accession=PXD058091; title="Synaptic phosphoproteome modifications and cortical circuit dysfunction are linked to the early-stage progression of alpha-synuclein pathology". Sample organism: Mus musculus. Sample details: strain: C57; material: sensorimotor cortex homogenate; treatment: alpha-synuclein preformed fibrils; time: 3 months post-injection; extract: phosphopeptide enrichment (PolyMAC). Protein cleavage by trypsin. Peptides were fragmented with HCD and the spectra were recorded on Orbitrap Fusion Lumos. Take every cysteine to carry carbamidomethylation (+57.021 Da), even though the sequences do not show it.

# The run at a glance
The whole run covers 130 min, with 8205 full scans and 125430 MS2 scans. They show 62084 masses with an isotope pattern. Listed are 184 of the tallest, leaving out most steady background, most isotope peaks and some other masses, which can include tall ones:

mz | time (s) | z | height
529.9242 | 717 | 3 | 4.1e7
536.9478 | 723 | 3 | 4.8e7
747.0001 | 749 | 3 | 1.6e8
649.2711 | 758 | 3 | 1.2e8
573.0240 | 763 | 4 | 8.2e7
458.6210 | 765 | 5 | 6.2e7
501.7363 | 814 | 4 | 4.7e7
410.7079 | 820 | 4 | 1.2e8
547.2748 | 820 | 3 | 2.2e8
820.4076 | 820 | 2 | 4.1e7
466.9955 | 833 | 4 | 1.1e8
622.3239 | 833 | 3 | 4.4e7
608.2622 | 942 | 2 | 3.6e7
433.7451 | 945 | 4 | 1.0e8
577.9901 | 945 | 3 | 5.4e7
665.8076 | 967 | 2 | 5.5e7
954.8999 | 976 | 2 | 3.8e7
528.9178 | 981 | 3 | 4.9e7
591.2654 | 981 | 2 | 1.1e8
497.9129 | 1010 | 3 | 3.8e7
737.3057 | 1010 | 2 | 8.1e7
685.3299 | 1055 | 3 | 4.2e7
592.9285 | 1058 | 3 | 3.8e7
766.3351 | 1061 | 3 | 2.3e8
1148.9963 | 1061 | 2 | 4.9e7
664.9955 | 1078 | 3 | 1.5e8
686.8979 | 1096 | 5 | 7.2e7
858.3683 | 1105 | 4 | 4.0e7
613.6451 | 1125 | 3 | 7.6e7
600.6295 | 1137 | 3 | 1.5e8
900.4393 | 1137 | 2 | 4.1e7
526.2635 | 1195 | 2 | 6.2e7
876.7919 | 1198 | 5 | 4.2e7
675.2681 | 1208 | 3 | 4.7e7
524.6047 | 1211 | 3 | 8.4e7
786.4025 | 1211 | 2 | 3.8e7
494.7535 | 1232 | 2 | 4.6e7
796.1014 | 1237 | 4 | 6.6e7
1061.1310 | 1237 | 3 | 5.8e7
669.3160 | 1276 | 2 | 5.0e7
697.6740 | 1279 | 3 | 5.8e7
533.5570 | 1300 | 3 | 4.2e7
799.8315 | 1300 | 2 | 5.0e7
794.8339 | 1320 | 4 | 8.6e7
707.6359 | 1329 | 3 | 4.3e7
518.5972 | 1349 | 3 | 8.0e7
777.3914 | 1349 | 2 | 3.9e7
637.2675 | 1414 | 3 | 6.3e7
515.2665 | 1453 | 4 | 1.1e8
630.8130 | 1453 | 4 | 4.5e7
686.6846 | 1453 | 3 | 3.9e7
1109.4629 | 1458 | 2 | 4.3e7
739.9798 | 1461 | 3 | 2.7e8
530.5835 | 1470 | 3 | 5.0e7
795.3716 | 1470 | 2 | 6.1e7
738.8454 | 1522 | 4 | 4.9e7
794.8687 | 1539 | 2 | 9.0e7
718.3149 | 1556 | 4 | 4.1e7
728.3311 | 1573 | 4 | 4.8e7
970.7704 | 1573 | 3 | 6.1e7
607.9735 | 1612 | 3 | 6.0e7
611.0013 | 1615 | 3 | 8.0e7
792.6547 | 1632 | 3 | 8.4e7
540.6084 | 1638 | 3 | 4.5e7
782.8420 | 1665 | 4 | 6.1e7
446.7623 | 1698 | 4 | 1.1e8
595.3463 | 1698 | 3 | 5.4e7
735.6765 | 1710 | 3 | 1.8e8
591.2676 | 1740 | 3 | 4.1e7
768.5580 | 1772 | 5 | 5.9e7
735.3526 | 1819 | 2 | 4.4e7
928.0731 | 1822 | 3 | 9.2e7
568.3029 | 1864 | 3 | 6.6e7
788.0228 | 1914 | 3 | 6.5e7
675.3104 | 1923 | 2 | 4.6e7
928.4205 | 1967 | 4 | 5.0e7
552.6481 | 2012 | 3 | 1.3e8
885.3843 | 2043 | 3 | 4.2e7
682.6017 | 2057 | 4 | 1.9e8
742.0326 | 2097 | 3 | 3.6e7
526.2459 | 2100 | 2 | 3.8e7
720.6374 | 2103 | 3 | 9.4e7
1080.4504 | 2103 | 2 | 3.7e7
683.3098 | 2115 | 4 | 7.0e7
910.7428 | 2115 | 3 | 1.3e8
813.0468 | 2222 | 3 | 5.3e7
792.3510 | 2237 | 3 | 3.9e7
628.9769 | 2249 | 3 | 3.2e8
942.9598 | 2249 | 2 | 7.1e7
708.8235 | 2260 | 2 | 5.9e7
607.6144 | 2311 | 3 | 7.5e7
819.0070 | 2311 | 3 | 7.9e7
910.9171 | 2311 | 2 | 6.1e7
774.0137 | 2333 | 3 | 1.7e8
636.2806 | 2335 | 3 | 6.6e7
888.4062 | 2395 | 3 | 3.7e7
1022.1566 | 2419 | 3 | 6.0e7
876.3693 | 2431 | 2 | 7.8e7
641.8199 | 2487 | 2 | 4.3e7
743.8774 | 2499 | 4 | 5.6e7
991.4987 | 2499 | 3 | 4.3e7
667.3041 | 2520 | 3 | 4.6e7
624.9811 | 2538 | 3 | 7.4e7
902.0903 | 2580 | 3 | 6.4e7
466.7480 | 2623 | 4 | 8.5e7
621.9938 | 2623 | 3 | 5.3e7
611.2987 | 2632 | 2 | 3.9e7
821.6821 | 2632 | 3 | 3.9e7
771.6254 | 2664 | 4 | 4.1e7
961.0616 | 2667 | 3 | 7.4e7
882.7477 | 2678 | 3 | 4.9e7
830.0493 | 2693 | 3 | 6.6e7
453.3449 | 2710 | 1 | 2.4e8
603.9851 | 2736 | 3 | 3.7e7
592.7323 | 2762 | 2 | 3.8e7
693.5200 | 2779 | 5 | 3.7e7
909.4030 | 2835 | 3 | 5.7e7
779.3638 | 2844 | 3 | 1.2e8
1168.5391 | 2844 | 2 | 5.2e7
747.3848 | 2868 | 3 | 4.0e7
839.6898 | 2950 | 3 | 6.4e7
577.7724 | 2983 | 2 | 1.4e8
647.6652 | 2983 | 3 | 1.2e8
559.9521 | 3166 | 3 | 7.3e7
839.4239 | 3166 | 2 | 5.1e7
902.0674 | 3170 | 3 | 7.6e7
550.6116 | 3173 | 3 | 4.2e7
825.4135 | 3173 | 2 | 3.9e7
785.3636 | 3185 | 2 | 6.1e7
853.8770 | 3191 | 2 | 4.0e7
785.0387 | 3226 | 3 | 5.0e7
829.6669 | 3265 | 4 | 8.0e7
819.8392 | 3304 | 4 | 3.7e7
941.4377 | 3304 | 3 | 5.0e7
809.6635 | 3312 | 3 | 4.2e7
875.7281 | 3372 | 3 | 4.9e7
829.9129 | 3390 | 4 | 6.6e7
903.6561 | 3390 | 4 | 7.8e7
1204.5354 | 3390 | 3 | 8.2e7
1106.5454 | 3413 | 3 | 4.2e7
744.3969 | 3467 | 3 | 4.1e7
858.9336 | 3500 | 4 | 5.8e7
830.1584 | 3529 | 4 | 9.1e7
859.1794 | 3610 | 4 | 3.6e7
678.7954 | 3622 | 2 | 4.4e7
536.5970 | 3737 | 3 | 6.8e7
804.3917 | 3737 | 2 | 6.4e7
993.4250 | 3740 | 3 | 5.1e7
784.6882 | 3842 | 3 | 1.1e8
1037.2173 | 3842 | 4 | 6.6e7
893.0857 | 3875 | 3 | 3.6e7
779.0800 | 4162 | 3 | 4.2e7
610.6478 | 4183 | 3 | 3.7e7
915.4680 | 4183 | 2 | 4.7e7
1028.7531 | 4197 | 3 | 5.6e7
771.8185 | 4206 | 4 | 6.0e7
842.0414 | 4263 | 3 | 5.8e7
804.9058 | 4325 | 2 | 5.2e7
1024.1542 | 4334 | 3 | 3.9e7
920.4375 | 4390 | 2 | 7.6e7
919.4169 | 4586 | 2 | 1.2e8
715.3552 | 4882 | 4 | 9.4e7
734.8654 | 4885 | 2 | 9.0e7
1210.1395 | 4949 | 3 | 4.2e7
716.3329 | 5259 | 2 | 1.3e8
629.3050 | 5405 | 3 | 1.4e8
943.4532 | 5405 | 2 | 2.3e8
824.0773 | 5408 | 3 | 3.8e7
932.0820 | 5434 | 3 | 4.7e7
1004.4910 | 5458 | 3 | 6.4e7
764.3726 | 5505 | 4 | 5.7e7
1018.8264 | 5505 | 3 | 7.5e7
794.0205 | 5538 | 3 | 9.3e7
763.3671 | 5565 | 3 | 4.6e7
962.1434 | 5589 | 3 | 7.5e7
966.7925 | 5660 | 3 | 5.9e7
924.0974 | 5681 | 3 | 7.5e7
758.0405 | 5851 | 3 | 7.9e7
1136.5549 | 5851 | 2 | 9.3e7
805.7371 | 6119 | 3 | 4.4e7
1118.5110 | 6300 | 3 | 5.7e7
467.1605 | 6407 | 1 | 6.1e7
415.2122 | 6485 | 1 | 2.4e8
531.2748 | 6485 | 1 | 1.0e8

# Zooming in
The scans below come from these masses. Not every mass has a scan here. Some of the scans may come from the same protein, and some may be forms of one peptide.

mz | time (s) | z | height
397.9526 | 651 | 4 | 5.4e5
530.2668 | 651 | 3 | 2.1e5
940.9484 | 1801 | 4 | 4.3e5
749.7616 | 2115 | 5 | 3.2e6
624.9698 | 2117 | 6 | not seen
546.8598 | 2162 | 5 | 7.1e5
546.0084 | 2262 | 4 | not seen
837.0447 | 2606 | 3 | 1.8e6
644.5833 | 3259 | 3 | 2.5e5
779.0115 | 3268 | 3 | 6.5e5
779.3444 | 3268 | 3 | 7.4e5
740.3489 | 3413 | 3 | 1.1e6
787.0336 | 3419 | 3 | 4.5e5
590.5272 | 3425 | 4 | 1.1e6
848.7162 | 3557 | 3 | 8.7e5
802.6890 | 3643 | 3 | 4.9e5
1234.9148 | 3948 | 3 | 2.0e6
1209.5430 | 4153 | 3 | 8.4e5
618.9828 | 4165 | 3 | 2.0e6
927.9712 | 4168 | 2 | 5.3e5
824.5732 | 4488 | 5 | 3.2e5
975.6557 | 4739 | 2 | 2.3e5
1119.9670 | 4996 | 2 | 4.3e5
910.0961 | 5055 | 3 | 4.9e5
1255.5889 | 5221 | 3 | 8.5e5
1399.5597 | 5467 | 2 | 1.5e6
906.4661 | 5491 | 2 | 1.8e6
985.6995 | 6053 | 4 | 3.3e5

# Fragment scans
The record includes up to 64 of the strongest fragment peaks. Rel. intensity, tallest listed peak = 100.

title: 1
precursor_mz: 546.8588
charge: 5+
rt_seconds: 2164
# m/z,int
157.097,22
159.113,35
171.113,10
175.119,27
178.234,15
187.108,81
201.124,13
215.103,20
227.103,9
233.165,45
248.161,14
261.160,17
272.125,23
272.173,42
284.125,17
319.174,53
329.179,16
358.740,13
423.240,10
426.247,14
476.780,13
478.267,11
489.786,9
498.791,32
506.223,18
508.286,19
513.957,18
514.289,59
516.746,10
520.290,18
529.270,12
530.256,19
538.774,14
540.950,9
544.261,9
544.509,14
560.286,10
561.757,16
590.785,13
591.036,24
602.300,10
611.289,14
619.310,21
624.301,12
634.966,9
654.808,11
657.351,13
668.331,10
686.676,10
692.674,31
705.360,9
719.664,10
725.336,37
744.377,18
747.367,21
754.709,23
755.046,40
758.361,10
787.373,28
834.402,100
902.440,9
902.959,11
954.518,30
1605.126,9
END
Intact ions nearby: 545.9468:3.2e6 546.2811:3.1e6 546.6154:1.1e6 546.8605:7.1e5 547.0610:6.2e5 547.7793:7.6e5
Possible sequences:
* GVDVSVGSQHEDRKDS(+79.97)PISPHFTR (favoured)
* GVDVS(+79.97)VGSQHEDRKDSPISPHFTR (outside chance)
* GVDVSVGS(+79.97)QHEDRKDSPISPHFTR (outside chance)
The site of the modification is ambiguous.
Source protein: Lipopolysaccharide-responsive and beige-like anchor protein (Lrba, Q9ESE1)
What each peak is (first sequence): 157.097 [b(2)] | 175.119 [y(1)] | 272.125 [b(3)] | 329.179 [y(5)++] | 423.240 [y(3)] | 560.286 [y(4)] | 657.351 [y(5)] | 725.336 [y(18)+++] | 744.377 [y(6)] | 758.361 [y(19)+++] | 787.373 [y(20)+++] | 902.440 [y(15)-H3PO4++] | 954.518 [y(8)]

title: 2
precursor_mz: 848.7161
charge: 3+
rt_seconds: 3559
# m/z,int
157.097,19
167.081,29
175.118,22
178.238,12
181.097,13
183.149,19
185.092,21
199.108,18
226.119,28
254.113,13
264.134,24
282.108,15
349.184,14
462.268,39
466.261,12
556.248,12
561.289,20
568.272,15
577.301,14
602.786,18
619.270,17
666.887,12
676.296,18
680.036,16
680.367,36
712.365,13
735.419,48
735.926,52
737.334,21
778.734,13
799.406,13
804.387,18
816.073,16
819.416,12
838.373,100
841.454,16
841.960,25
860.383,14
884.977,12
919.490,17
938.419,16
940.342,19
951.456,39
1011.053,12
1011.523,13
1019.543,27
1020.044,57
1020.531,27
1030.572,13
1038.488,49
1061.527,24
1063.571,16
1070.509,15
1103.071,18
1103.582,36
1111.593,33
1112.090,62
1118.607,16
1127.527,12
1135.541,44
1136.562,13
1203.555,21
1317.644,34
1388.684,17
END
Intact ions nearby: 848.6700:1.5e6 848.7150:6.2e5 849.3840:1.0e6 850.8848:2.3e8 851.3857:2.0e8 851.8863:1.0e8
Possible sequences:
* NKQEDLNSEALS(+79.97)PSITCDLSSR (probable)
* NKQEDLNS(+79.97)EALSPSITCDLSSR (outside chance)
The site of the modification is ambiguous.
Source protein: Activating transcription factor 7-interacting protein 1 (Atf7ip, Q7TT18)
What each peak is (first sequence): 175.118 [y(1)] | 226.119 [b(2)-NH3] | 349.184 [y(3)] | 462.268 [y(4)] | 556.248 [b(10)-H2O++] | 568.272 [y(10)++] | 577.301 [y(5)] | 602.786 [y(11)-H3PO4++] | 737.334 [y(6)] | 838.373 [y(7)] | 951.456 [y(8)] | 1038.488 [y(9)] | 1135.541 [y(10)] | 1317.644 [y(12)-H3PO4] | 1388.684 [y(13)-H3PO4]

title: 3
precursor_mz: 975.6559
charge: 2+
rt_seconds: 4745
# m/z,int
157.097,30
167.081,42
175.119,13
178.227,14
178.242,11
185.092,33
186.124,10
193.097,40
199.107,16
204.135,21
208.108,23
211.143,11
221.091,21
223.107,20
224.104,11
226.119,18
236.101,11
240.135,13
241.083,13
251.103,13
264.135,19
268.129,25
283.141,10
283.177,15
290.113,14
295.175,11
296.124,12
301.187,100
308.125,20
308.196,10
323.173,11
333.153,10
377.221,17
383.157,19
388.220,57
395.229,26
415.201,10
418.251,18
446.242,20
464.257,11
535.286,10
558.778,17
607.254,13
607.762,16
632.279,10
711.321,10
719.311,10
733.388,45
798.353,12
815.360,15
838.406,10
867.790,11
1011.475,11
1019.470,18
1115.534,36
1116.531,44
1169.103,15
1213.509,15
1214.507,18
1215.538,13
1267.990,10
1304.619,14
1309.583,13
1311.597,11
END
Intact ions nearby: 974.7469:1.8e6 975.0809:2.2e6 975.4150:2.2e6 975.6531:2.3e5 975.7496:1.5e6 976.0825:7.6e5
Possible sequences: not identified

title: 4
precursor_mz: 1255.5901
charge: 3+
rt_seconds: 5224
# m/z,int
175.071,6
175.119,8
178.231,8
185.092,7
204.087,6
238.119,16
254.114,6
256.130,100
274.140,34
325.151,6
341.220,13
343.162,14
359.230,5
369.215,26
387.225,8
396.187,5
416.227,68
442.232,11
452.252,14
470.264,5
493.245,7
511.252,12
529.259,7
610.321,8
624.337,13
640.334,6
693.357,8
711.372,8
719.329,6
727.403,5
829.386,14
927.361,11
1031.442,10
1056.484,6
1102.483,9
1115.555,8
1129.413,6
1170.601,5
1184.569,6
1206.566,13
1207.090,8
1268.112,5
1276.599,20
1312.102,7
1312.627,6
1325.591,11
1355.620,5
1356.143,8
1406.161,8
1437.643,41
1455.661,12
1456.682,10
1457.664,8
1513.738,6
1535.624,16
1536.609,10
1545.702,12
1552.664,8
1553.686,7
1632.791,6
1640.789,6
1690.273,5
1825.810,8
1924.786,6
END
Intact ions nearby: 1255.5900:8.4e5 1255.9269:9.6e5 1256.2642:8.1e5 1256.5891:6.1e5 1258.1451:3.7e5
Possible sequences:
* SSVLPSALTTSAPSSAVSVVSSVDPTHASDTGGES(+79.97)PGSR (favoured)
* SSVLPSALTTSAPSSAVSVVSSVDPTHASDT(+79.97)GGESPGSR (outside chance)
The site of the modification is ambiguous.
Source protein: Lipopolysaccharide-responsive and beige-like anchor protein (Lrba, Q9ESE1)
What each peak is (first sequence): 175.071 [b(2)] | 175.119 [y(1)] | 185.092 [internal-PS] | 256.130 [b(3)-H2O] | 274.140 [b(3)] | 343.162 [internal-SAPS] | 359.230 [a(4)] | 369.215 [b(4)-H2O] | 387.225 [b(4)] | 416.227 [y(4)] | 442.232 [internal-PSSAV] | 470.264 [internal-PSALT] | 624.337 [b(7)-H2O] | 719.329 [y(15)-H3PO4++] | 829.386 [y(9)-H3PO4] | 927.361 [y(9)] | 1031.442 [y(11)-H3PO4] | 1102.483 [y(12)-H3PO4] | 1129.413 [y(11)] | 1184.569 [y(25)-H3PO4++] | 1276.599 [y(27)-H3PO4++] | 1312.102 [y(28)-H3PO4++] | 1325.591 [y(27)++] | 1355.620 [y(29)-H3PO4++] | 1406.161 [y(30)-H3PO4++] | 1437.643 [y(15)-H3PO4] | 1456.682 [y(31)-H3PO4++] | 1535.624 [y(15)] | 1552.664 [y(16)-H3PO4] | 1553.686 [y(32)-NH3++] | 1640.789 [y(35)-H3PO4++] | 1825.810 [y(19)-H3PO4]

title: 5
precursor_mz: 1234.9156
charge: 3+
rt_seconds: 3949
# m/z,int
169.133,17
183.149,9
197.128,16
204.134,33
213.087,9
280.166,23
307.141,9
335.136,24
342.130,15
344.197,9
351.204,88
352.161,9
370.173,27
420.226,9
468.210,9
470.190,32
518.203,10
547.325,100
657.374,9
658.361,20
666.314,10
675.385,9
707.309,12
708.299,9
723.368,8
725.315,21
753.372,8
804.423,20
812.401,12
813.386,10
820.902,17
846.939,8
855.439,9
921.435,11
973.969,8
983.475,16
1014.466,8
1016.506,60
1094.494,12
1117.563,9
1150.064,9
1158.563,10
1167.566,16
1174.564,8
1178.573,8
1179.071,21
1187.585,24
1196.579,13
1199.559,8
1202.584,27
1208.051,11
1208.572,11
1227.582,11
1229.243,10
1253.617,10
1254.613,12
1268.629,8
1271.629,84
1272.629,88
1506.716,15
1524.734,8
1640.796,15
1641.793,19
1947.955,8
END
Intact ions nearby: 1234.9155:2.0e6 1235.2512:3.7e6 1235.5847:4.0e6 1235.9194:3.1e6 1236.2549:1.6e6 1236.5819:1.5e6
Possible sequences:
* EGS(+79.97)PLKEESLAREDSPLGSPGSQPGTPDEQPVFGK (uncertain)
* EGSPLKEESLAREDS(+79.97)PLGSPGSQPGTPDEQPVFGK (outside chance)
* EGSPLKEESLAREDSPLGS(+79.97)PGSQPGTPDEQPVFGK (outside chance)
* EGSPLKEES(+79.97)LAREDSPLGSPGSQPGTPDEQPVFGK (outside chance)
The site of the modification is ambiguous.
Source protein: Ermin (Ermn, Q5EBJ4)
What each peak is (first sequence): 169.133 [internal-PV-CO] | 197.128 [internal-PV] | 204.134 [y(2)] | 213.087 [internal-PD] | 342.130 [internal-PDE] | 344.197 [internal-PVF] | 351.204 [y(3)] | 370.173 [internal-PGSQ] | 468.210 [internal-PGTPD] | 470.190 [internal-PDEQ] | 547.325 [y(5)] | 658.361 [y(6)-NH3] | 666.314 [internal-PDEQPV] | 675.385 [y(6)] | 723.368 [b(7)-H3PO4] | 804.423 [y(7)] | 820.902 [y(16)++] | 1016.506 [y(9)] | 1117.563 [y(10)] | 1167.566 [b(23)-H3PO4++] | 1208.051 [b(23)-NH3++] | 1229.243 [p-NH3+++] | 1253.617 [y(12)-H2O] | 1254.613 [y(12)-NH3] | 1271.629 [y(12)] | 1272.629 [y(12) M+1] | 1640.796 [y(16)] | 1641.793 [y(16) M+1]

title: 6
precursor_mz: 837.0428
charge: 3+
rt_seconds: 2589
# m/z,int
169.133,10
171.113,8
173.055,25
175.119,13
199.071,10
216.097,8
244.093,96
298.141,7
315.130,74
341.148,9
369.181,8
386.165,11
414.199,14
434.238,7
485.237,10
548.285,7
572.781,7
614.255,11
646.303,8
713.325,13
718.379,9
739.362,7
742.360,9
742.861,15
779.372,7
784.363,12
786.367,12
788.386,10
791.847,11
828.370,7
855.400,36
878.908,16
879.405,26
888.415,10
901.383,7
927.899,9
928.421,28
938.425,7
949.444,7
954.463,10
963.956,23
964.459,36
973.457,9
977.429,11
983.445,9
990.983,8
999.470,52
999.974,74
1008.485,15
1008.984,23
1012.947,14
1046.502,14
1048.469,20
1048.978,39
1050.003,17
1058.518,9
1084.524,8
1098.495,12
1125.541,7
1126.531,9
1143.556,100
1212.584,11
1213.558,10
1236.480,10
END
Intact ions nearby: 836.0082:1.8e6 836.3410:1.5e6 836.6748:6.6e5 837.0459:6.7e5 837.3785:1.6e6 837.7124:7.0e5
Possible sequences:
* DGAAVAAVSADRDS(+79.97)PPCAGLNATSR (favoured)
* DGAAVAAVS(+79.97)ADRDSPPCAGLNATSR (outside chance)
The site of the modification is ambiguous.
Source protein: Gap junction gamma-2 protein (Gjc2, Q8BQU6)
What each peak is (first sequence): 171.113 [internal-AV] | 173.055 [b(2)] | 175.119 [y(1)] | 216.097 [a(3)] | 244.093 [b(3)] | 315.130 [b(4)] | 414.199 [b(5)] | 434.238 [y(4)] | 485.237 [b(6)] | 548.285 [y(5)] | 718.379 [y(7)] | 742.360 [b(9)] | 878.908 [y(17)-H3PO4++] | 879.405 [y(17)-H3PO4++ M+1] | 927.899 [y(17)++] | 928.421 [b(11)] | 949.444 [y(9)] | 963.956 [y(19)-H3PO4++] | 964.459 [y(19)-H3PO4++ M+1] | 977.429 [y(18)++] | 999.470 [y(20)-H3PO4++] | 999.974 [y(20)-H3PO4++ M+1] | 1012.947 [y(19)++] | 1046.502 [y(10)] | 1048.469 [y(20)++] | 1048.978 [y(20)++ M+1] | 1084.524 [b(12)] | 1125.541 [y(11)-H2O] | 1126.531 [y(11)-NH3] | 1143.556 [y(11)] | 1212.584 [y(12)-H3PO4]

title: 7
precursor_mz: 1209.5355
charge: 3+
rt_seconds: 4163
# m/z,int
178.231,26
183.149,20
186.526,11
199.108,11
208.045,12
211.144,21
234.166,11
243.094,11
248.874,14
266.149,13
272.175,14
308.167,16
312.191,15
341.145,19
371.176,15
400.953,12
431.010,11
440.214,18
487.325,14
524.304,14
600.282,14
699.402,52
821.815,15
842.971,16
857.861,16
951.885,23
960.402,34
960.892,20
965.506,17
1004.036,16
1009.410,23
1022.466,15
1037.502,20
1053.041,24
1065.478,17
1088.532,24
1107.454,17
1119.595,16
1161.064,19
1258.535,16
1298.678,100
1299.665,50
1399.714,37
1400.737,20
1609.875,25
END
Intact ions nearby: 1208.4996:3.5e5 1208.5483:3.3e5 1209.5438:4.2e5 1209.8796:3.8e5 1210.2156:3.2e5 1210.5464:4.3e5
Possible sequences:
* GIHNFRAS(+79.97)GDYDNDCTNPITPLCTQPDQVIK (favoured)
* GIHNFRASGDY(+79.97)DNDCTNPITPLCTQPDQVIK (outside chance)
The site of the modification is ambiguous.
Source protein: WD repeat-containing protein 48 (Wdr48, Q8BH57)
What each peak is (first sequence): 308.167 [b(3)] | 312.191 [internal-PIT] | 341.145 [internal-QPD] | 371.176 [internal-PLC] | 440.214 [internal-PDQV] | 487.325 [y(4)] | 600.282 [internal-PLCTQ] | 699.402 [y(6)] | 821.815 [b(14)++] | 960.402 [b(17)-H3PO4++] | 1037.502 [b(10)-H3PO4] | 1065.478 [b(19)-H3PO4++] | 1088.532 [y(9)] | 1298.678 [y(11)] | 1399.714 [y(12)] | 1609.875 [y(14)]

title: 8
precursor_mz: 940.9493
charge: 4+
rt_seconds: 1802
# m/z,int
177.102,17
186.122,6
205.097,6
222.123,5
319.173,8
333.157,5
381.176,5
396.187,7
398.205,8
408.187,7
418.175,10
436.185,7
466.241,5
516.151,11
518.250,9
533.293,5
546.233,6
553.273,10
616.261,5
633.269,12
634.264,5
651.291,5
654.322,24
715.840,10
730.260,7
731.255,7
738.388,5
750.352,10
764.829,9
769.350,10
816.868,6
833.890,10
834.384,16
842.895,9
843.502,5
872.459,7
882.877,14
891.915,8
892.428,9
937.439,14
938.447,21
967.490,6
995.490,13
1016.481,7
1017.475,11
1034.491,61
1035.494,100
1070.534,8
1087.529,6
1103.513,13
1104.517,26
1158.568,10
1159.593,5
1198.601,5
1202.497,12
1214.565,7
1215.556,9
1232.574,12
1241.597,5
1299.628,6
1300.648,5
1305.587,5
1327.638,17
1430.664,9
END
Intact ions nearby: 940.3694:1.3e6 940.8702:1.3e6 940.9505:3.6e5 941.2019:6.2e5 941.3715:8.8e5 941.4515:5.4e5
Possible sequences:
* GFQPSRPTAQQEPDGKPASS(+79.97)PVIM(+15.99)ASQTTHKEEK (favoured)
* GFQPSRPTAQQEPDGKPAS(+79.97)SPVIM(+15.99)ASQTTHKEEK (outside chance)
The site of the modification is ambiguous.
Source protein: Coatomer subunit beta' (Copb2, O55029)
What each peak is (first sequence): 177.102 [a(2)] | 205.097 [b(2)] | 333.157 [b(3)] | 533.293 [y(4)] | 872.459 [y(7)] | 938.447 [b(18)-NH3++] | 1070.534 [b(10)] | 1087.529 [y(9)] | 1158.568 [y(10)] | 1198.601 [b(11)] | 1305.587 [y(11)] | 1327.638 [b(12)]

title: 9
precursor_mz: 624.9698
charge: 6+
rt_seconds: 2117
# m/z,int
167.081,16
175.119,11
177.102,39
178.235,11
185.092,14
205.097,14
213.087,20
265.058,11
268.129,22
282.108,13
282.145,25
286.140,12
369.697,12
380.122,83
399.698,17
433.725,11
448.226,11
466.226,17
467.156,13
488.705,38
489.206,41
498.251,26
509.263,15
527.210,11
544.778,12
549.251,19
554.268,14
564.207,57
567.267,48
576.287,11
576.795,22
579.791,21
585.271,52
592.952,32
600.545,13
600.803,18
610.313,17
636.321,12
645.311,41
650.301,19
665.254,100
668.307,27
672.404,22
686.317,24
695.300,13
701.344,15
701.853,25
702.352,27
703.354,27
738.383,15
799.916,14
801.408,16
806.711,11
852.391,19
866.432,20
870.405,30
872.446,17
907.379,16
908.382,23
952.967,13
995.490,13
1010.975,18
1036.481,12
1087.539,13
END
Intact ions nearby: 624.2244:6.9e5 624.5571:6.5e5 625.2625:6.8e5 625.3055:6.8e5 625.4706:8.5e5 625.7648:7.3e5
Possible sequences:
* GFQPSRPTAQQEPDGKPASS(+79.97)PVIMASQTTHKEEK (uncertain)
* GFQPSRPTAQQEPDGKPAS(+79.97)SPVIMASQTTHKEEK (outside chance)
* GFQPS(+79.97)RPTAQQEPDGKPASSPVIMASQTTHKEEK (outside chance)
The site of the modification is ambiguous.
Source protein: Coatomer subunit beta' (Copb2, O55029)
What each peak is (first sequence): 177.102 [a(2)] | 205.097 [b(2)] | 579.791 [y(10)++] | 645.311 [y(11)++] | 701.853 [y(12)++] | 702.352 [y(12)++ M+1] | 799.916 [y(14)++] | 806.711 [y(22)+++] | 872.446 [y(7)] | 1010.975 [y(18)++] | 1087.539 [y(9)]

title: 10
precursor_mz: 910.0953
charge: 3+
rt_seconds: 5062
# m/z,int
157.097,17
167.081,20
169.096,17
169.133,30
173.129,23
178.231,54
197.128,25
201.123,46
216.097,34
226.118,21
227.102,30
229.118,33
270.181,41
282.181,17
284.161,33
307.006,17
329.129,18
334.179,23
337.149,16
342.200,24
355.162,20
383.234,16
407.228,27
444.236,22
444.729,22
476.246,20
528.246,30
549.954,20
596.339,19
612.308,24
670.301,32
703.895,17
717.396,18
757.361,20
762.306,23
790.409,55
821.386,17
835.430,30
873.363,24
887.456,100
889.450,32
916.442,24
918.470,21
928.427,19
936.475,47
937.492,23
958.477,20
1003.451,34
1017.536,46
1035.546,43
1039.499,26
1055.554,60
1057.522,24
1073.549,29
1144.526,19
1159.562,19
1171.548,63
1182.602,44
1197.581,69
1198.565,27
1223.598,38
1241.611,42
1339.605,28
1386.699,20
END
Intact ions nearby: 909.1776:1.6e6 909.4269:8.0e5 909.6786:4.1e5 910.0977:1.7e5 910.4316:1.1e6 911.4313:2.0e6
Possible sequences:
* DLLLDHQTVFSQCPALQTSS(+79.97)PYK (favoured)
* DLLLDHQTVFSQCPALQT(+79.97)SSPYK (outside chance)
The site of the modification is ambiguous.
Source protein: Protein dispatched homolog 2 (Disp2, Q8CIP5)
What each peak is (first sequence): 201.123 [a(2)] | 229.118 [b(2)] | 282.181 [internal-PAL] | 329.129 [internal-CPA] | 342.200 [b(3)] | 407.228 [y(3)] | 476.246 [y(4)-H3PO4] | 762.306 [y(6)] | 835.430 [b(7)] | 918.470 [b(8)-H2O] | 936.475 [b(8)] | 1003.451 [y(8)] | 1017.536 [b(9)-H2O] | 1035.546 [b(9)] | 1073.549 [y(10)-H3PO4] | 1171.548 [y(10)] | 1182.602 [b(10)]

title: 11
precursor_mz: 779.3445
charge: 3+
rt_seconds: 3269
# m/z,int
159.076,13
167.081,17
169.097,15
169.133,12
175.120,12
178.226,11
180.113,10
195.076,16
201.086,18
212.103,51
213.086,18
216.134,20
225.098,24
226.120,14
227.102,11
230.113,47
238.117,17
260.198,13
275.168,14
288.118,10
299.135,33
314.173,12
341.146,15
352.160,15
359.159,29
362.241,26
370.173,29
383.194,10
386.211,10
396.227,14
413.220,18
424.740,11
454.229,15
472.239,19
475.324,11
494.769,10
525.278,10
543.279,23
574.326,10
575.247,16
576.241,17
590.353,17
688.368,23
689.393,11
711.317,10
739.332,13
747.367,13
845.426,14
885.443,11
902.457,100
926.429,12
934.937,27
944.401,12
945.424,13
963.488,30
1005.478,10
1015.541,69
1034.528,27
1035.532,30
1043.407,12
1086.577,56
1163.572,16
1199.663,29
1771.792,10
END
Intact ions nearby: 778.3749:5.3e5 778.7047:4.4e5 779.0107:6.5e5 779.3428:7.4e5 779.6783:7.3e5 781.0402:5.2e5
Possible sequences:
* TQS(+79.97)APNFTDMQANCVDISKK at M+1 (uncertain)
* TQSAPNFT(+79.97)DMQANCVDISKK at M+1 (uncertain)
* TQSAPNFT(+79.97)DMQ(+0.98)ANCVDISKK (outside chance)
Source protein: Oxysterol-binding protein-related protein 6 (Osbpl6, Q8BXR9)
What each peak is (first sequence): 212.103 [b(2)-H2O] | 213.086 [b(2)-NH3] | 230.113 [b(2)] | 299.135 [b(3)-H3PO4] | 362.241 [y(3)] | 370.173 [b(4)-H3PO4] | 475.324 [y(4)] | 575.247 [internal-PNFTD] | 590.353 [y(5)] | 944.401 [b(9)-H3PO4] | 963.488 [y(8)] | 1034.528 [y(9)] | 1035.532 [y(9) M+1]

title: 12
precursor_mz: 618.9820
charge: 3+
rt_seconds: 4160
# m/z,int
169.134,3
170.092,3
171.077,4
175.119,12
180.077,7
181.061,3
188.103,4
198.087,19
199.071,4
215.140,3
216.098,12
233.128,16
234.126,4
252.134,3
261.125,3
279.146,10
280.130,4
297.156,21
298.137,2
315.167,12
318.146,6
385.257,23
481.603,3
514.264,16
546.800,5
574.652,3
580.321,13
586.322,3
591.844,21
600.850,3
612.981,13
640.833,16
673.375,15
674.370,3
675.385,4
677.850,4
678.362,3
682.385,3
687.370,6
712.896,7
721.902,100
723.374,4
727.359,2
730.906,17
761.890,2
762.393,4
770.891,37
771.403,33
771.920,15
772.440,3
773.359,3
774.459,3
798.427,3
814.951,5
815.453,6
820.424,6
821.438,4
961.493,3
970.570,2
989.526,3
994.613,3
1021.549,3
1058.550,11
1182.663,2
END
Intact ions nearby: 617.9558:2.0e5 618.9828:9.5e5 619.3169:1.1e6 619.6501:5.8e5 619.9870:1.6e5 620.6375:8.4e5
Possible sequences:
* QSVPYGMATVIRS(+79.97)PLR (secure)
Source protein: Junctophilin-1 (Jph1, Q9ET80)
What each peak is: 175.119 [y(1)] | 188.103 [a(2)] | 198.087 [b(2)-H2O] | 199.071 [b(2)-NH3] | 216.098 [b(2)] | 233.128 [internal-PY-CO] | 261.125 [internal-PY] | 297.156 [b(3)-H2O] | 298.137 [b(3)-NH3] | 315.167 [b(3)] | 318.146 [internal-PYG] | 385.257 [y(3)] | 514.264 [y(13)+++] | 546.800 [y(9)++] | 586.322 [p-H3PO4+++] | 591.844 [y(11)-H3PO4++] | 612.981 [p-H2O+++] | 640.833 [y(11)++] | 673.375 [y(12)-H3PO4++] | 721.902 [y(13)-H3PO4++] | 761.890 [y(13)-H2O++] | 762.393 [y(13)-H2O++ M+1] | 770.891 [y(13)++] | 814.951 [y(15)-H3PO4++] | 815.453 [y(15)-H3PO4++ M+1] | 820.424 [y(14)++] | 821.438 [y(6)] | 994.613 [y(9)-H3PO4] | 1021.549 [y(8)]

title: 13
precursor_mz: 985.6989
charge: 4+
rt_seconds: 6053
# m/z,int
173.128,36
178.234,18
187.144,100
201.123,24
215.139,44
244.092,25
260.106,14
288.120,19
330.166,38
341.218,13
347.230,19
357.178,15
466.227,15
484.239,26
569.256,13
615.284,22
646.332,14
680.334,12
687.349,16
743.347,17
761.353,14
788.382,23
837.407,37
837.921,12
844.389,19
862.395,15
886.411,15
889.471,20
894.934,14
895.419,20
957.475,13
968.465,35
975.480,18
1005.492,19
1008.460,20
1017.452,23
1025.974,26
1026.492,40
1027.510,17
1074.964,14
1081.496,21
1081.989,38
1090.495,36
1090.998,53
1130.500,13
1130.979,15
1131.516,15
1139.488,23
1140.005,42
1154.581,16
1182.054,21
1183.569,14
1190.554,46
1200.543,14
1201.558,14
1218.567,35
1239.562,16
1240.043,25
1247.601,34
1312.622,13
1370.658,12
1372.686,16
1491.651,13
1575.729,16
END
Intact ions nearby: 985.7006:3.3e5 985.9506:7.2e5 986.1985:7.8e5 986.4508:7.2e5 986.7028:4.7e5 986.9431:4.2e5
Possible sequences:
* TLDATMQTLQDMLTVEDFDVSDAFQHSRS(+79.97)TESIK (uncertain)
* TLDATMQTLQDMLTVEDFDVSDAFQHSRST(+79.97)ESIK (outside chance)
* TLDATMQTLQDMLTVEDFDVSDAFQHS(+79.97)RSTESIK (outside chance)
* TLDATMQTLQDMLTVEDFDVSDAFQHSRSTES(+79.97)IK (outside chance)
The site of the modification is ambiguous.
Source protein: SLIT-ROBO Rho GTPase-activating protein 3 (Srgap3, Q812A2)
What each peak is (first sequence): 173.128 [internal-TV-CO] | 187.144 [a(2)] | 201.123 [internal-TV] | 215.139 [b(2)] | 244.092 [internal-QD] | 260.106 [internal-MQ] | 288.120 [internal-DAT] | 330.166 [b(3)] | 347.230 [y(3)] | 357.178 [internal-LQD] | 484.239 [b(5)-H2O] | 615.284 [b(6)-H2O] | 646.332 [y(6)-H3PO4] | 743.347 [b(7)-H2O] | 761.353 [b(7)] | 837.407 [y(15)-H3PO4++] | 844.389 [b(8)-H2O] | 862.395 [b(8)] | 886.411 [y(15)++] | 889.471 [y(8)-H3PO4] | 894.934 [y(16)-H3PO4++] | 957.475 [b(9)-H2O] | 968.465 [y(17)-H3PO4++] | 975.480 [b(9)] | 1008.460 [y(17)-H2O++] | 1017.452 [y(17)++] | 1025.974 [y(18)-H3PO4++] | 1074.964 [y(18)++] | 1090.495 [y(19)-H3PO4++] | 1090.998 [y(19)-H3PO4++ M+1] | 1130.979 [y(19)-NH3++] | 1139.488 [y(19)++] | 1154.581 [y(10)-H3PO4] | 1190.554 [y(21)-H3PO4++] | 1200.543 [b(11)-H2O] | 1201.558 [b(11)-NH3] | 1218.567 [b(11)] | 1239.562 [y(21)++] | 1312.622 [y(23)-H3PO4++] | 1372.686 [y(12)-H3PO4]

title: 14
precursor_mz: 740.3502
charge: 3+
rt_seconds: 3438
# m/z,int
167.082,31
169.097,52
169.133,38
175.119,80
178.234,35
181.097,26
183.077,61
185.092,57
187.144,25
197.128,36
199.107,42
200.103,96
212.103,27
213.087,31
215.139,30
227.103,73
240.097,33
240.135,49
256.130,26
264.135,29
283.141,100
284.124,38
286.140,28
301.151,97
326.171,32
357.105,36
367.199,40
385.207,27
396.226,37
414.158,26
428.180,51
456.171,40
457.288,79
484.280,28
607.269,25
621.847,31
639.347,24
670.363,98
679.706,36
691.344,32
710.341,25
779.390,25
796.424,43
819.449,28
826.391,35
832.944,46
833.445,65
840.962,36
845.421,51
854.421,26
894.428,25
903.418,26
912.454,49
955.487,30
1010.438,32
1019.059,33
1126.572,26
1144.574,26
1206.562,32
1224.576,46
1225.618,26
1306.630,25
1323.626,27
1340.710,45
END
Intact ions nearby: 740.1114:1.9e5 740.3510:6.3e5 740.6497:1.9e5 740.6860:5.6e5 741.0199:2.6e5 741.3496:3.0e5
Possible sequences:
* APPAGGSGSSAAAAAAAGGT(+79.97)EVRPR at M+2 (outside chance)
* APPAGGS(+79.97)GSSAAAAAAAGGTEVRPR at M+2 (outside chance)
* APPAGGSGS(+79.97)SAAAAAAAGGTEVRPR at M+2 (outside chance)
* APPAGGSGSS(+79.97)AAAAAAAGGTEVRPR at M+2 (outside chance)
The site of the modification is ambiguous.
Source protein: Adenylate cyclase type 5 (Adcy5, P84309), if the peptide is right
What each peak is (first sequence): 169.097 [b(2)] | 175.119 [y(1)] | 903.418 [y(20)-H2O++] | 1306.630 [y(13)] | 1323.626 [b(18)]

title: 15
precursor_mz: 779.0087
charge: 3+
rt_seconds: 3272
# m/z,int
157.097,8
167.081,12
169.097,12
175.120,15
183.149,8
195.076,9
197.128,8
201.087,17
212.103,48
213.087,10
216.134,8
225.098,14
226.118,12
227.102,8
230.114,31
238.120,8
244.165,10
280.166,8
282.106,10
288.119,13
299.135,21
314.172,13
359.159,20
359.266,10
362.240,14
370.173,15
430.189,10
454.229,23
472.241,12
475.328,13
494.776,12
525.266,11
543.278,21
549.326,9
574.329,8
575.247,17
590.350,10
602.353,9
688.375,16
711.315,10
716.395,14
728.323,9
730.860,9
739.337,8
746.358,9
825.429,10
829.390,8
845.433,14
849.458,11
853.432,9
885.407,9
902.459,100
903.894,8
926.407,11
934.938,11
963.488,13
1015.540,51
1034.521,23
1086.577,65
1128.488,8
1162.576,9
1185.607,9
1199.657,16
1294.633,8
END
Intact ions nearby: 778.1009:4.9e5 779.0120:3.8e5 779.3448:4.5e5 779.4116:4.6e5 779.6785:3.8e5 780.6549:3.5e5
Possible sequences:
* TQS(+79.97)APNFTDMQANCVDISKK (favoured)
* TQSAPNFT(+79.97)DMQANCVDISKK (outside chance)
The site of the modification is ambiguous.
Source protein: Oxysterol-binding protein-related protein 6 (Osbpl6, Q8BXR9)
What each peak is (first sequence): 212.103 [b(2)-H2O] | 213.087 [b(2)-NH3] | 230.114 [b(2)] | 299.135 [b(3)-H3PO4] | 362.240 [y(3)] | 370.173 [b(4)-H3PO4] | 475.328 [y(4)] | 575.247 [internal-PNFTD] | 590.350 [y(5)] | 728.323 [b(7)-H3PO4] | 746.358 [p-H3PO4+++] | 829.390 [b(8)-H3PO4] | 849.458 [y(7)] | 963.488 [y(8)] | 1034.521 [y(9)] | 1162.576 [y(10)]
Probable second peptide in the scan: ASAELALGENNEVLK (2+), giving 359.266 [y(3)] | 472.241 [b(5)] | 543.278 [b(6)] | 602.353 [y(5)] | 716.395 [y(6)] | 845.433 [y(7)] | 902.459 [y(8)] | 1015.540 [y(9)] | 1086.577 [y(10)] | 1199.657 [y(11)]

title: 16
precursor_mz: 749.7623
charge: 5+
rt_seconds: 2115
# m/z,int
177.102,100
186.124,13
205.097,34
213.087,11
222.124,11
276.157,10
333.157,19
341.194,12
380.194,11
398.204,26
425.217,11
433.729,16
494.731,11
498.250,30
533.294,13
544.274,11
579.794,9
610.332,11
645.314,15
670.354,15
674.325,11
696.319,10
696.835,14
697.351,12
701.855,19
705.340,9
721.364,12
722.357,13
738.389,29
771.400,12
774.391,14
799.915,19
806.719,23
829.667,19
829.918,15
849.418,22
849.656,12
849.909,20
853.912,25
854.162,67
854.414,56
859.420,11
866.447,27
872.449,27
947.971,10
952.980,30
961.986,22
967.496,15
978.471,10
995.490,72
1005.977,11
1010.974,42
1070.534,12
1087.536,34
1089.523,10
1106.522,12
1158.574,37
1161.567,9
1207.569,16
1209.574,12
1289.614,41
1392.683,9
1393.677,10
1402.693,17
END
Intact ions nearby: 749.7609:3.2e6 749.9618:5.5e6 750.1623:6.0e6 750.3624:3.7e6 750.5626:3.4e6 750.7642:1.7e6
Possible sequences:
* GFQPSRPTAQQEPDGKPASS(+79.97)PVIMASQTTHKEEK (favoured)
* GFQPSRPTAQQEPDGKPAS(+79.97)SPVIMASQTTHKEEK (outside chance)
The site of the modification is ambiguous.
Source protein: Coatomer subunit beta' (Copb2, O55029)
What each peak is (first sequence): 177.102 [a(2)] | 186.124 [internal-GK] | 205.097 [b(2)] | 213.087 [internal-PD] | 276.157 [y(2)] | 333.157 [b(3)] | 341.194 [internal-PSR] | 398.204 [internal-PTAQ] | 533.294 [y(4)] | 544.274 [y(9)++] | 579.794 [y(10)++] | 610.332 [internal-PSRPTA] | 645.314 [y(11)++] | 670.354 [y(5)] | 674.325 [y(18)+++] | 701.855 [y(12)++] | 771.400 [y(6)] | 799.915 [y(14)++] | 806.719 [y(22)+++] | 853.912 [b(16)-H2O++] | 854.414 [b(8)-NH3] | 872.449 [y(7)] | 961.986 [y(18)-H3PO4++] | 1010.974 [y(18)++] | 1070.534 [b(10)] | 1087.536 [y(9)] | 1158.574 [y(10)] | 1209.574 [y(22)++] | 1289.614 [y(11)] | 1402.693 [y(12)]

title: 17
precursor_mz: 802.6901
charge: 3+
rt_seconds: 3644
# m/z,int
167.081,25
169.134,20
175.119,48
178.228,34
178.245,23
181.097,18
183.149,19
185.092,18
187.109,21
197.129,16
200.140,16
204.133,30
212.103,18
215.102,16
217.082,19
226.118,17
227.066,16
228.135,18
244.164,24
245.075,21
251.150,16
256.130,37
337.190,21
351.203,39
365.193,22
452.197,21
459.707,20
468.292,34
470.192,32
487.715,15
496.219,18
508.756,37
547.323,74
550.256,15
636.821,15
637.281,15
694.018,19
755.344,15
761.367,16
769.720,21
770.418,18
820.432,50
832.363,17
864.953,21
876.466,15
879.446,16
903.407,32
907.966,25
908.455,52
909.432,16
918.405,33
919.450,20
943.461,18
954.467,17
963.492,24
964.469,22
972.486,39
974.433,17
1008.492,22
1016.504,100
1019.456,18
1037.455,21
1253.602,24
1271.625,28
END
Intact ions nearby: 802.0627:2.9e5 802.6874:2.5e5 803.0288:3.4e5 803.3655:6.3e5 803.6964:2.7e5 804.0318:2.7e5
Possible sequences:
* EDS(+79.97)PLGSPGSQPGTPDEQPVFGK (uncertain)
* EDSPLGS(+79.97)PGSQPGTPDEQPVFGK (outside chance)
* EDSPLGSPGS(+79.97)QPGTPDEQPVFGK (outside chance)
The site of the modification is ambiguous.
Source protein: Ermin (Ermn, Q5EBJ4)
What each peak is (first sequence): 187.109 [y(2)-NH3] | 204.133 [y(2)] | 217.082 [a(2)] | 227.066 [b(2)-H2O] | 245.075 [b(2)] | 256.130 [internal-PGT] | 351.203 [y(3)] | 508.756 [y(9)++] | 547.323 [y(5)] | 919.450 [y(8)] | 1016.504 [y(9)] | 1037.455 [b(11)-H3PO4] | 1271.625 [y(12)]

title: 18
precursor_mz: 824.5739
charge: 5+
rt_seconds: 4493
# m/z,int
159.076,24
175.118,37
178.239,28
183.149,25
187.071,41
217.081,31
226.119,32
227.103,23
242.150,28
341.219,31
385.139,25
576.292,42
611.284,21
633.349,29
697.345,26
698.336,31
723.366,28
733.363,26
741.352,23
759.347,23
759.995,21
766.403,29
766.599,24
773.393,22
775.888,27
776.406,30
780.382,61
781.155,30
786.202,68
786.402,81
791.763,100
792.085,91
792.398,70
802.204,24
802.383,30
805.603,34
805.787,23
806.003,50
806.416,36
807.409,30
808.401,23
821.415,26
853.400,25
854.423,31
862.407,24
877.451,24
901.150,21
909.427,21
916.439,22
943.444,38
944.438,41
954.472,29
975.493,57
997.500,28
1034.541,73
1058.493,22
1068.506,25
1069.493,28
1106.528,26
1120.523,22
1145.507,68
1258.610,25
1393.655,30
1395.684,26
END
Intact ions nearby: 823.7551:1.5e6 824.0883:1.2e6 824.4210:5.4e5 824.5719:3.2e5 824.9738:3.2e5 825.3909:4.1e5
Possible sequences:
* ADSEASS(+79.97)GPLLDDKASSKNDLQSPTEHISDYGFGGVMGR (outside chance)
* ADSEASSGPLLDDKASSKNDLQS(+79.97)PTEHISDYGFGGVMGR (outside chance)
* ADSEAS(+79.97)SGPLLDDKASSKNDLQSPTEHISDYGFGGVMGR (outside chance)
* ADSEASSGPLLDDKAS(+79.97)SKNDLQSPTEHISDYGFGGVMGR (outside chance)
The site of the modification is ambiguous.
Source protein: SLIT-ROBO Rho GTPase-activating protein 3 (Srgap3, Q812A2), if the peptide is right
What each peak is (first sequence): 159.076 [a(2)] | 175.118 [y(1)] | 187.071 [b(2)] | 385.139 [b(4)-H2O] | 576.292 [y(6)] | 698.336 [y(13)++] | 723.366 [y(7)] | 780.382 [y(8)] | 853.400 [y(16)-NH3++] | 943.444 [y(9)] | 1058.493 [y(10)] | 1106.528 [b(22)-H3PO4++] | 1145.507 [y(11)] | 1258.610 [y(12)]

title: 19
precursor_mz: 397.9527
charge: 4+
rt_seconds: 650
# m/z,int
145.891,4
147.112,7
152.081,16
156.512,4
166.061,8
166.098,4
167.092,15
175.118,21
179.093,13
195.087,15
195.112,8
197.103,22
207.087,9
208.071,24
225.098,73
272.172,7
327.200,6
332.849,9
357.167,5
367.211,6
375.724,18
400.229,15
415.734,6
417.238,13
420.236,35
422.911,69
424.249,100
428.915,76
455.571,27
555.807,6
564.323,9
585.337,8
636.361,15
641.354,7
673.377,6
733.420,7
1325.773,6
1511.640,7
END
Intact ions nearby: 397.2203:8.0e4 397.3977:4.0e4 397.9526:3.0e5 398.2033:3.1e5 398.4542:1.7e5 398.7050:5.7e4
Possible sequences:
* SHPPRS(+79.97)PPPRPQR (secure)
Source protein: Leucine-rich repeat and fibronectin type-III domain-containing protein 4 (Lrfn4, Q80XU8)
What each peak is: 175.118 [y(1)] | 195.112 [internal-PP] | 197.103 [a(2)] | 207.087 [b(2)-H2O] | 225.098 [b(2)] | 327.200 [y(5)++] | 367.211 [y(6)-NH3++] | 375.724 [y(6)++] | 400.229 [y(3)] | 415.734 [y(7)-NH3++] | 424.249 [y(7)++] | 455.571 [y(11)+++] | 585.337 [y(10)-H3PO4++] | 636.361 [y(5)-NH3] | 673.377 [internal-PPPRPQ] | 733.420 [y(6)-NH3]

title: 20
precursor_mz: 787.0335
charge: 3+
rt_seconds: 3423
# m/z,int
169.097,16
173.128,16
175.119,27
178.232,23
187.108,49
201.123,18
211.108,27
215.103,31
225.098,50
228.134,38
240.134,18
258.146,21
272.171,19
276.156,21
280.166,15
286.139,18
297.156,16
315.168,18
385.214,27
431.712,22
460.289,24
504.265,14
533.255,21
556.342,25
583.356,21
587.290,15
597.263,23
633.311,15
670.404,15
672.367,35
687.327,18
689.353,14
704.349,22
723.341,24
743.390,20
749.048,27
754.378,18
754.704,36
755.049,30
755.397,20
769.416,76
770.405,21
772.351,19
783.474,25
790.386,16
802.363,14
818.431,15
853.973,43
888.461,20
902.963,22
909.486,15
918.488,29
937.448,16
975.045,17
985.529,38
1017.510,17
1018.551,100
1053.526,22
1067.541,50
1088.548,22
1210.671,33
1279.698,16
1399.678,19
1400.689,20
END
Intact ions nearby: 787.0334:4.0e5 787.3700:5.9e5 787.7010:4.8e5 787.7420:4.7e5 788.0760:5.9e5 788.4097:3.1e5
Possible sequences:
* HSSLGDHKS(+79.97)LEAEALAEDIEK (secure)
Source protein: SLIT-ROBO Rho GTPase-activating protein 3 (Srgap3, Q812A2)
What each peak is: 225.098 [b(2)] | 258.146 [y(2)-H2O] | 276.156 [y(2)] | 431.712 [b(8)++] | 504.265 [y(4)] | 587.290 [b(11)-H3PO4++] | 597.263 [b(6)] | 633.311 [y(5)] | 687.327 [y(6)-NH3] | 704.349 [y(6)] | 754.378 [p-H3PO4+++] | 888.461 [y(8)] | 1017.510 [y(9)] | 1088.548 [y(10)]

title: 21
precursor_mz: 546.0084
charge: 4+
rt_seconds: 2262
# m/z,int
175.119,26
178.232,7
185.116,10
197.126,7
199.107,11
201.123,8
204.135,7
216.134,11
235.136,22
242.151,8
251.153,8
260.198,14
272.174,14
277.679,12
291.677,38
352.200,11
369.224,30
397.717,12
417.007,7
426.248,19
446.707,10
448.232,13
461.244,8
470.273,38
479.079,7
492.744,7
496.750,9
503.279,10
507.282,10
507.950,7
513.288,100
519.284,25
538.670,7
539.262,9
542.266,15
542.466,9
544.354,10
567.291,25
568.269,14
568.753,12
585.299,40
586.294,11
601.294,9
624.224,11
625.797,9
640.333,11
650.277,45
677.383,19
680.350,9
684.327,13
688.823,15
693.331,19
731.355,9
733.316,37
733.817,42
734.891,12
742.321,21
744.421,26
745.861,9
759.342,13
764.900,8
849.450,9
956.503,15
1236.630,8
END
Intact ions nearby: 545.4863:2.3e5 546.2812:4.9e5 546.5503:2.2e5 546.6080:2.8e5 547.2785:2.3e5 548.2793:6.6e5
Possible sequences:
* SGGDTHS(+79.97)PPRGLGPSIDTPPR (favoured)
* SGGDT(+79.97)HSPPRGLGPSIDTPPR (outside chance)
* S(+79.97)GGDTHSPPRGLGPSIDTPPR (outside chance)
The site of the modification is ambiguous.
Source protein: SLIT-ROBO Rho GTPase-activating protein 3 (Srgap3, Q812A2)
What each peak is (first sequence): 175.119 [y(1)] | 185.116 [y(3)++] | 272.174 [y(2)] | 352.200 [y(3)-NH3] | 369.224 [y(3)] | 461.244 [y(9)-H2O++] | 470.273 [y(4)] | 567.291 [y(5)-H2O] | 568.269 [y(5)-NH3] | 585.299 [y(5)] | 601.294 [b(13)-H3PO4++] | 650.277 [b(13)++] | 693.331 [b(15)-H3PO4++] | 733.316 [b(15)-H2O++] | 733.817 [b(15)-H2O++ M+1] | 742.321 [b(15)++]

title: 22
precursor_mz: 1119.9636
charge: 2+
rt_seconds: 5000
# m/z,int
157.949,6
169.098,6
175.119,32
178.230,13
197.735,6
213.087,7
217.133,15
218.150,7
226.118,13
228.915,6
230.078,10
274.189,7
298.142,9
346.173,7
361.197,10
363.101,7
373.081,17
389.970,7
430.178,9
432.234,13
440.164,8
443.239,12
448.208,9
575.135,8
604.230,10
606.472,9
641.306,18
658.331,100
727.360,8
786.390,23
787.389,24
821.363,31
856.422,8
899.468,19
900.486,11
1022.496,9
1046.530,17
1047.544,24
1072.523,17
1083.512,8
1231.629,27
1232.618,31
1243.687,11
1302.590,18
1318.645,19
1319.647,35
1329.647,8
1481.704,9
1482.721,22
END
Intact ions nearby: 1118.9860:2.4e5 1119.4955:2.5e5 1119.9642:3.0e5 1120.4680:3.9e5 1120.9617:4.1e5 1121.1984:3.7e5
Possible sequences:
* LS(+79.97)DCSDYSGQFLQPEAWR (uncertain)
* LSDCS(+79.97)DYSGQFLQPEAWR (uncertain)
The site of the modification is ambiguous.
Source protein: Voltage-dependent calcium channel gamma-7 subunit (Cacng7, P62956)
What each peak is (first sequence): 175.119 [y(1)] | 298.142 [b(3)-H3PO4] | 361.197 [y(2)] | 432.234 [y(3)] | 641.306 [y(5)-NH3] | 658.331 [y(5)] | 786.390 [y(6)] | 899.468 [y(7)] | 1046.530 [y(8)] | 1231.629 [y(10)] | 1318.645 [y(11)] | 1481.704 [y(12)]

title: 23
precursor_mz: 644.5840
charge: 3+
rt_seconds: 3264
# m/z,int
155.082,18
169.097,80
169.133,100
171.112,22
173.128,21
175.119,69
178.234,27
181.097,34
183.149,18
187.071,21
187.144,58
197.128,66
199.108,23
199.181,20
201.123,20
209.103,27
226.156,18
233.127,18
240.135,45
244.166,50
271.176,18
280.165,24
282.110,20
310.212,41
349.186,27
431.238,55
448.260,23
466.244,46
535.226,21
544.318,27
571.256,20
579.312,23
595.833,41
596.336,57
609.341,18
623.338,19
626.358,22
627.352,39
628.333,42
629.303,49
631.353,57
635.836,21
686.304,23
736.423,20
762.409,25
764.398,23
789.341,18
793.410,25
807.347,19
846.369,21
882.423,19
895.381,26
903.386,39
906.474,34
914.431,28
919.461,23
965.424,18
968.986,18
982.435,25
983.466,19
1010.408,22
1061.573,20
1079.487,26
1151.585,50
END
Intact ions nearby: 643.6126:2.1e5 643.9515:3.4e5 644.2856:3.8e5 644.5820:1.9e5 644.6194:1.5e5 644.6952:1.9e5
Possible sequences:
* S(+79.97)CSLDLGDTGGCYGYAR (favoured)
* SCS(+79.97)LDLGDTGGCYGYAR (outside chance)
* SCSLDLGDT(+79.97)GGCYGYAR (outside chance)
The site of the modification is ambiguous.
Source protein: Leucine-rich repeat and fibronectin type-III domain-containing protein 4 (Lrfn4, Q80XU8)
What each peak is (first sequence): 175.119 [y(1)] | 466.244 [y(4)] | 629.303 [y(5)] | 789.341 [y(6)] | 846.369 [y(7)] | 903.386 [y(8)]

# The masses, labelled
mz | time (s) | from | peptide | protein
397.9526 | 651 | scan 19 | SHPPRS(+79.97)PPPRPQR | Lrfn4
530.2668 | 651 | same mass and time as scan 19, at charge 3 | SHPPRS(+79.97)PPPRPQR | Lrfn4
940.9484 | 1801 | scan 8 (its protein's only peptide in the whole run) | GFQPSRPTAQQEPDGKPASS(+79.97)PVIM(+15.99)ASQTTHKEEK (site uncertain) | Copb2 (rests on one peptide)
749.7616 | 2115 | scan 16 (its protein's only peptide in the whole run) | GFQPSRPTAQQEPDGKPASS(+79.97)PVIMASQTTHKEEK (site uncertain) | Copb2 (rests on one peptide)
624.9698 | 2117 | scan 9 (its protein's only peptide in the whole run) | GFQPSRPTAQQEPDGKPASS(+79.97)PVIMASQTTHKEEK (site uncertain) | Copb2 (rests on one peptide)
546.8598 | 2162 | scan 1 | GVDVSVGSQHEDRKDS(+79.97)PISPHFTR (site uncertain) | Lrba
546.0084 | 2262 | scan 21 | SGGDTHS(+79.97)PPRGLGPSIDTPPR (site uncertain) | Srgap3
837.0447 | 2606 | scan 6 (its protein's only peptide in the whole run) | DGAAVAAVSADRDS(+79.97)PPCAGLNATSR (site uncertain) | Gjc2 (rests on one peptide)
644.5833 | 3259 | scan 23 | S(+79.97)CSLDLGDTGGCYGYAR (site uncertain) | Lrfn4
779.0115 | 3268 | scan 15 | TQS(+79.97)APNFTDMQANCVDISKK (site uncertain) | Osbpl6
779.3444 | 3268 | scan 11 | TQS(+79.97)APNFTDMQANCVDISKK at M+1 (modification uncertain) | Osbpl6
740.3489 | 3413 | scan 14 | APPAGGSGSSAAAAAAAGGT(+79.97)EVRPR at M+2 (only a guess) | Adcy5, if the peptide is right
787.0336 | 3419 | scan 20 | HSSLGDHKS(+79.97)LEAEALAEDIEK | Srgap3
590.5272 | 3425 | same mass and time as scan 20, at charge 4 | HSSLGDHKS(+79.97)LEAEALAEDIEK | Srgap3
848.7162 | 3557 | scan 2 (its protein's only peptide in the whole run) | NKQEDLNSEALS(+79.97)PSITCDLSSR (site uncertain) | Atf7ip (rests on one peptide)
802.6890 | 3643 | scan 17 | EDS(+79.97)PLGSPGSQPGTPDEQPVFGK (site uncertain) | Ermn
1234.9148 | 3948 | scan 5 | EGS(+79.97)PLKEESLAREDSPLGSPGSQPGTPDEQPVFGK (site uncertain) | Ermn
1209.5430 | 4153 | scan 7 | GIHNFRAS(+79.97)GDYDNDCTNPITPLCTQPDQVIK (site uncertain) | Wdr48
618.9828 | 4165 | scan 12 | QSVPYGMATVIRS(+79.97)PLR | Jph1
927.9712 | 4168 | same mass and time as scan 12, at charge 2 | QSVPYGMATVIRS(+79.97)PLR | Jph1
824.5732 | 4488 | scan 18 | ADSEASS(+79.97)GPLLDDKASSKNDLQSPTEHISDYGFGGVMGR (only a guess) | Srgap3, if the peptide is right
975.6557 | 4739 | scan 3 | unassigned | -
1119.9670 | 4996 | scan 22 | LS(+79.97)DCSDYSGQFLQPEAWR (site uncertain) | Cacng7
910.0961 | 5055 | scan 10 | DLLLDHQTVFSQCPALQTSS(+79.97)PYK (site uncertain) | Disp2
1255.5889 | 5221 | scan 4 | SSVLPSALTTSAPSSAVSVVSSVDPTHASDTGGES(+79.97)PGSR (site uncertain) | Lrba
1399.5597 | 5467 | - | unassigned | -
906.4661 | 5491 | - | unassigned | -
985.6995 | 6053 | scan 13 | TLDATMQTLQDMLTVEDFDVSDAFQHSRS(+79.97)TESIK (site uncertain) | Srgap3

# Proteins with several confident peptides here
- Scans 1 and 4: 2 peptides of Lipopolysaccharide-responsive and beige-like anchor protein (Lrba, Q9ESE1). These scans cover residues 964-987 and 1736-1774 of its 2856 residues.
- Scans 5 and 17: 2 peptides of Ermin (Ermn, Q5EBJ4). These scans cover residues 209-243 of its 281 residues.
- Scans 13, 20 and 21: 3 peptides of SLIT-ROBO Rho GTPase-activating protein 3 (Srgap3, Q812A2). These scans cover residues 379-412, 868-888 and 946-966 of its 1099 residues. Scan 18 may belong here too.
- Scans 19 and 23: 2 peptides of Leucine-rich repeat and fibronectin type-III domain-containing protein 4 (Lrfn4, Q80XU8). These scans cover residues 570-599 of its 636 residues.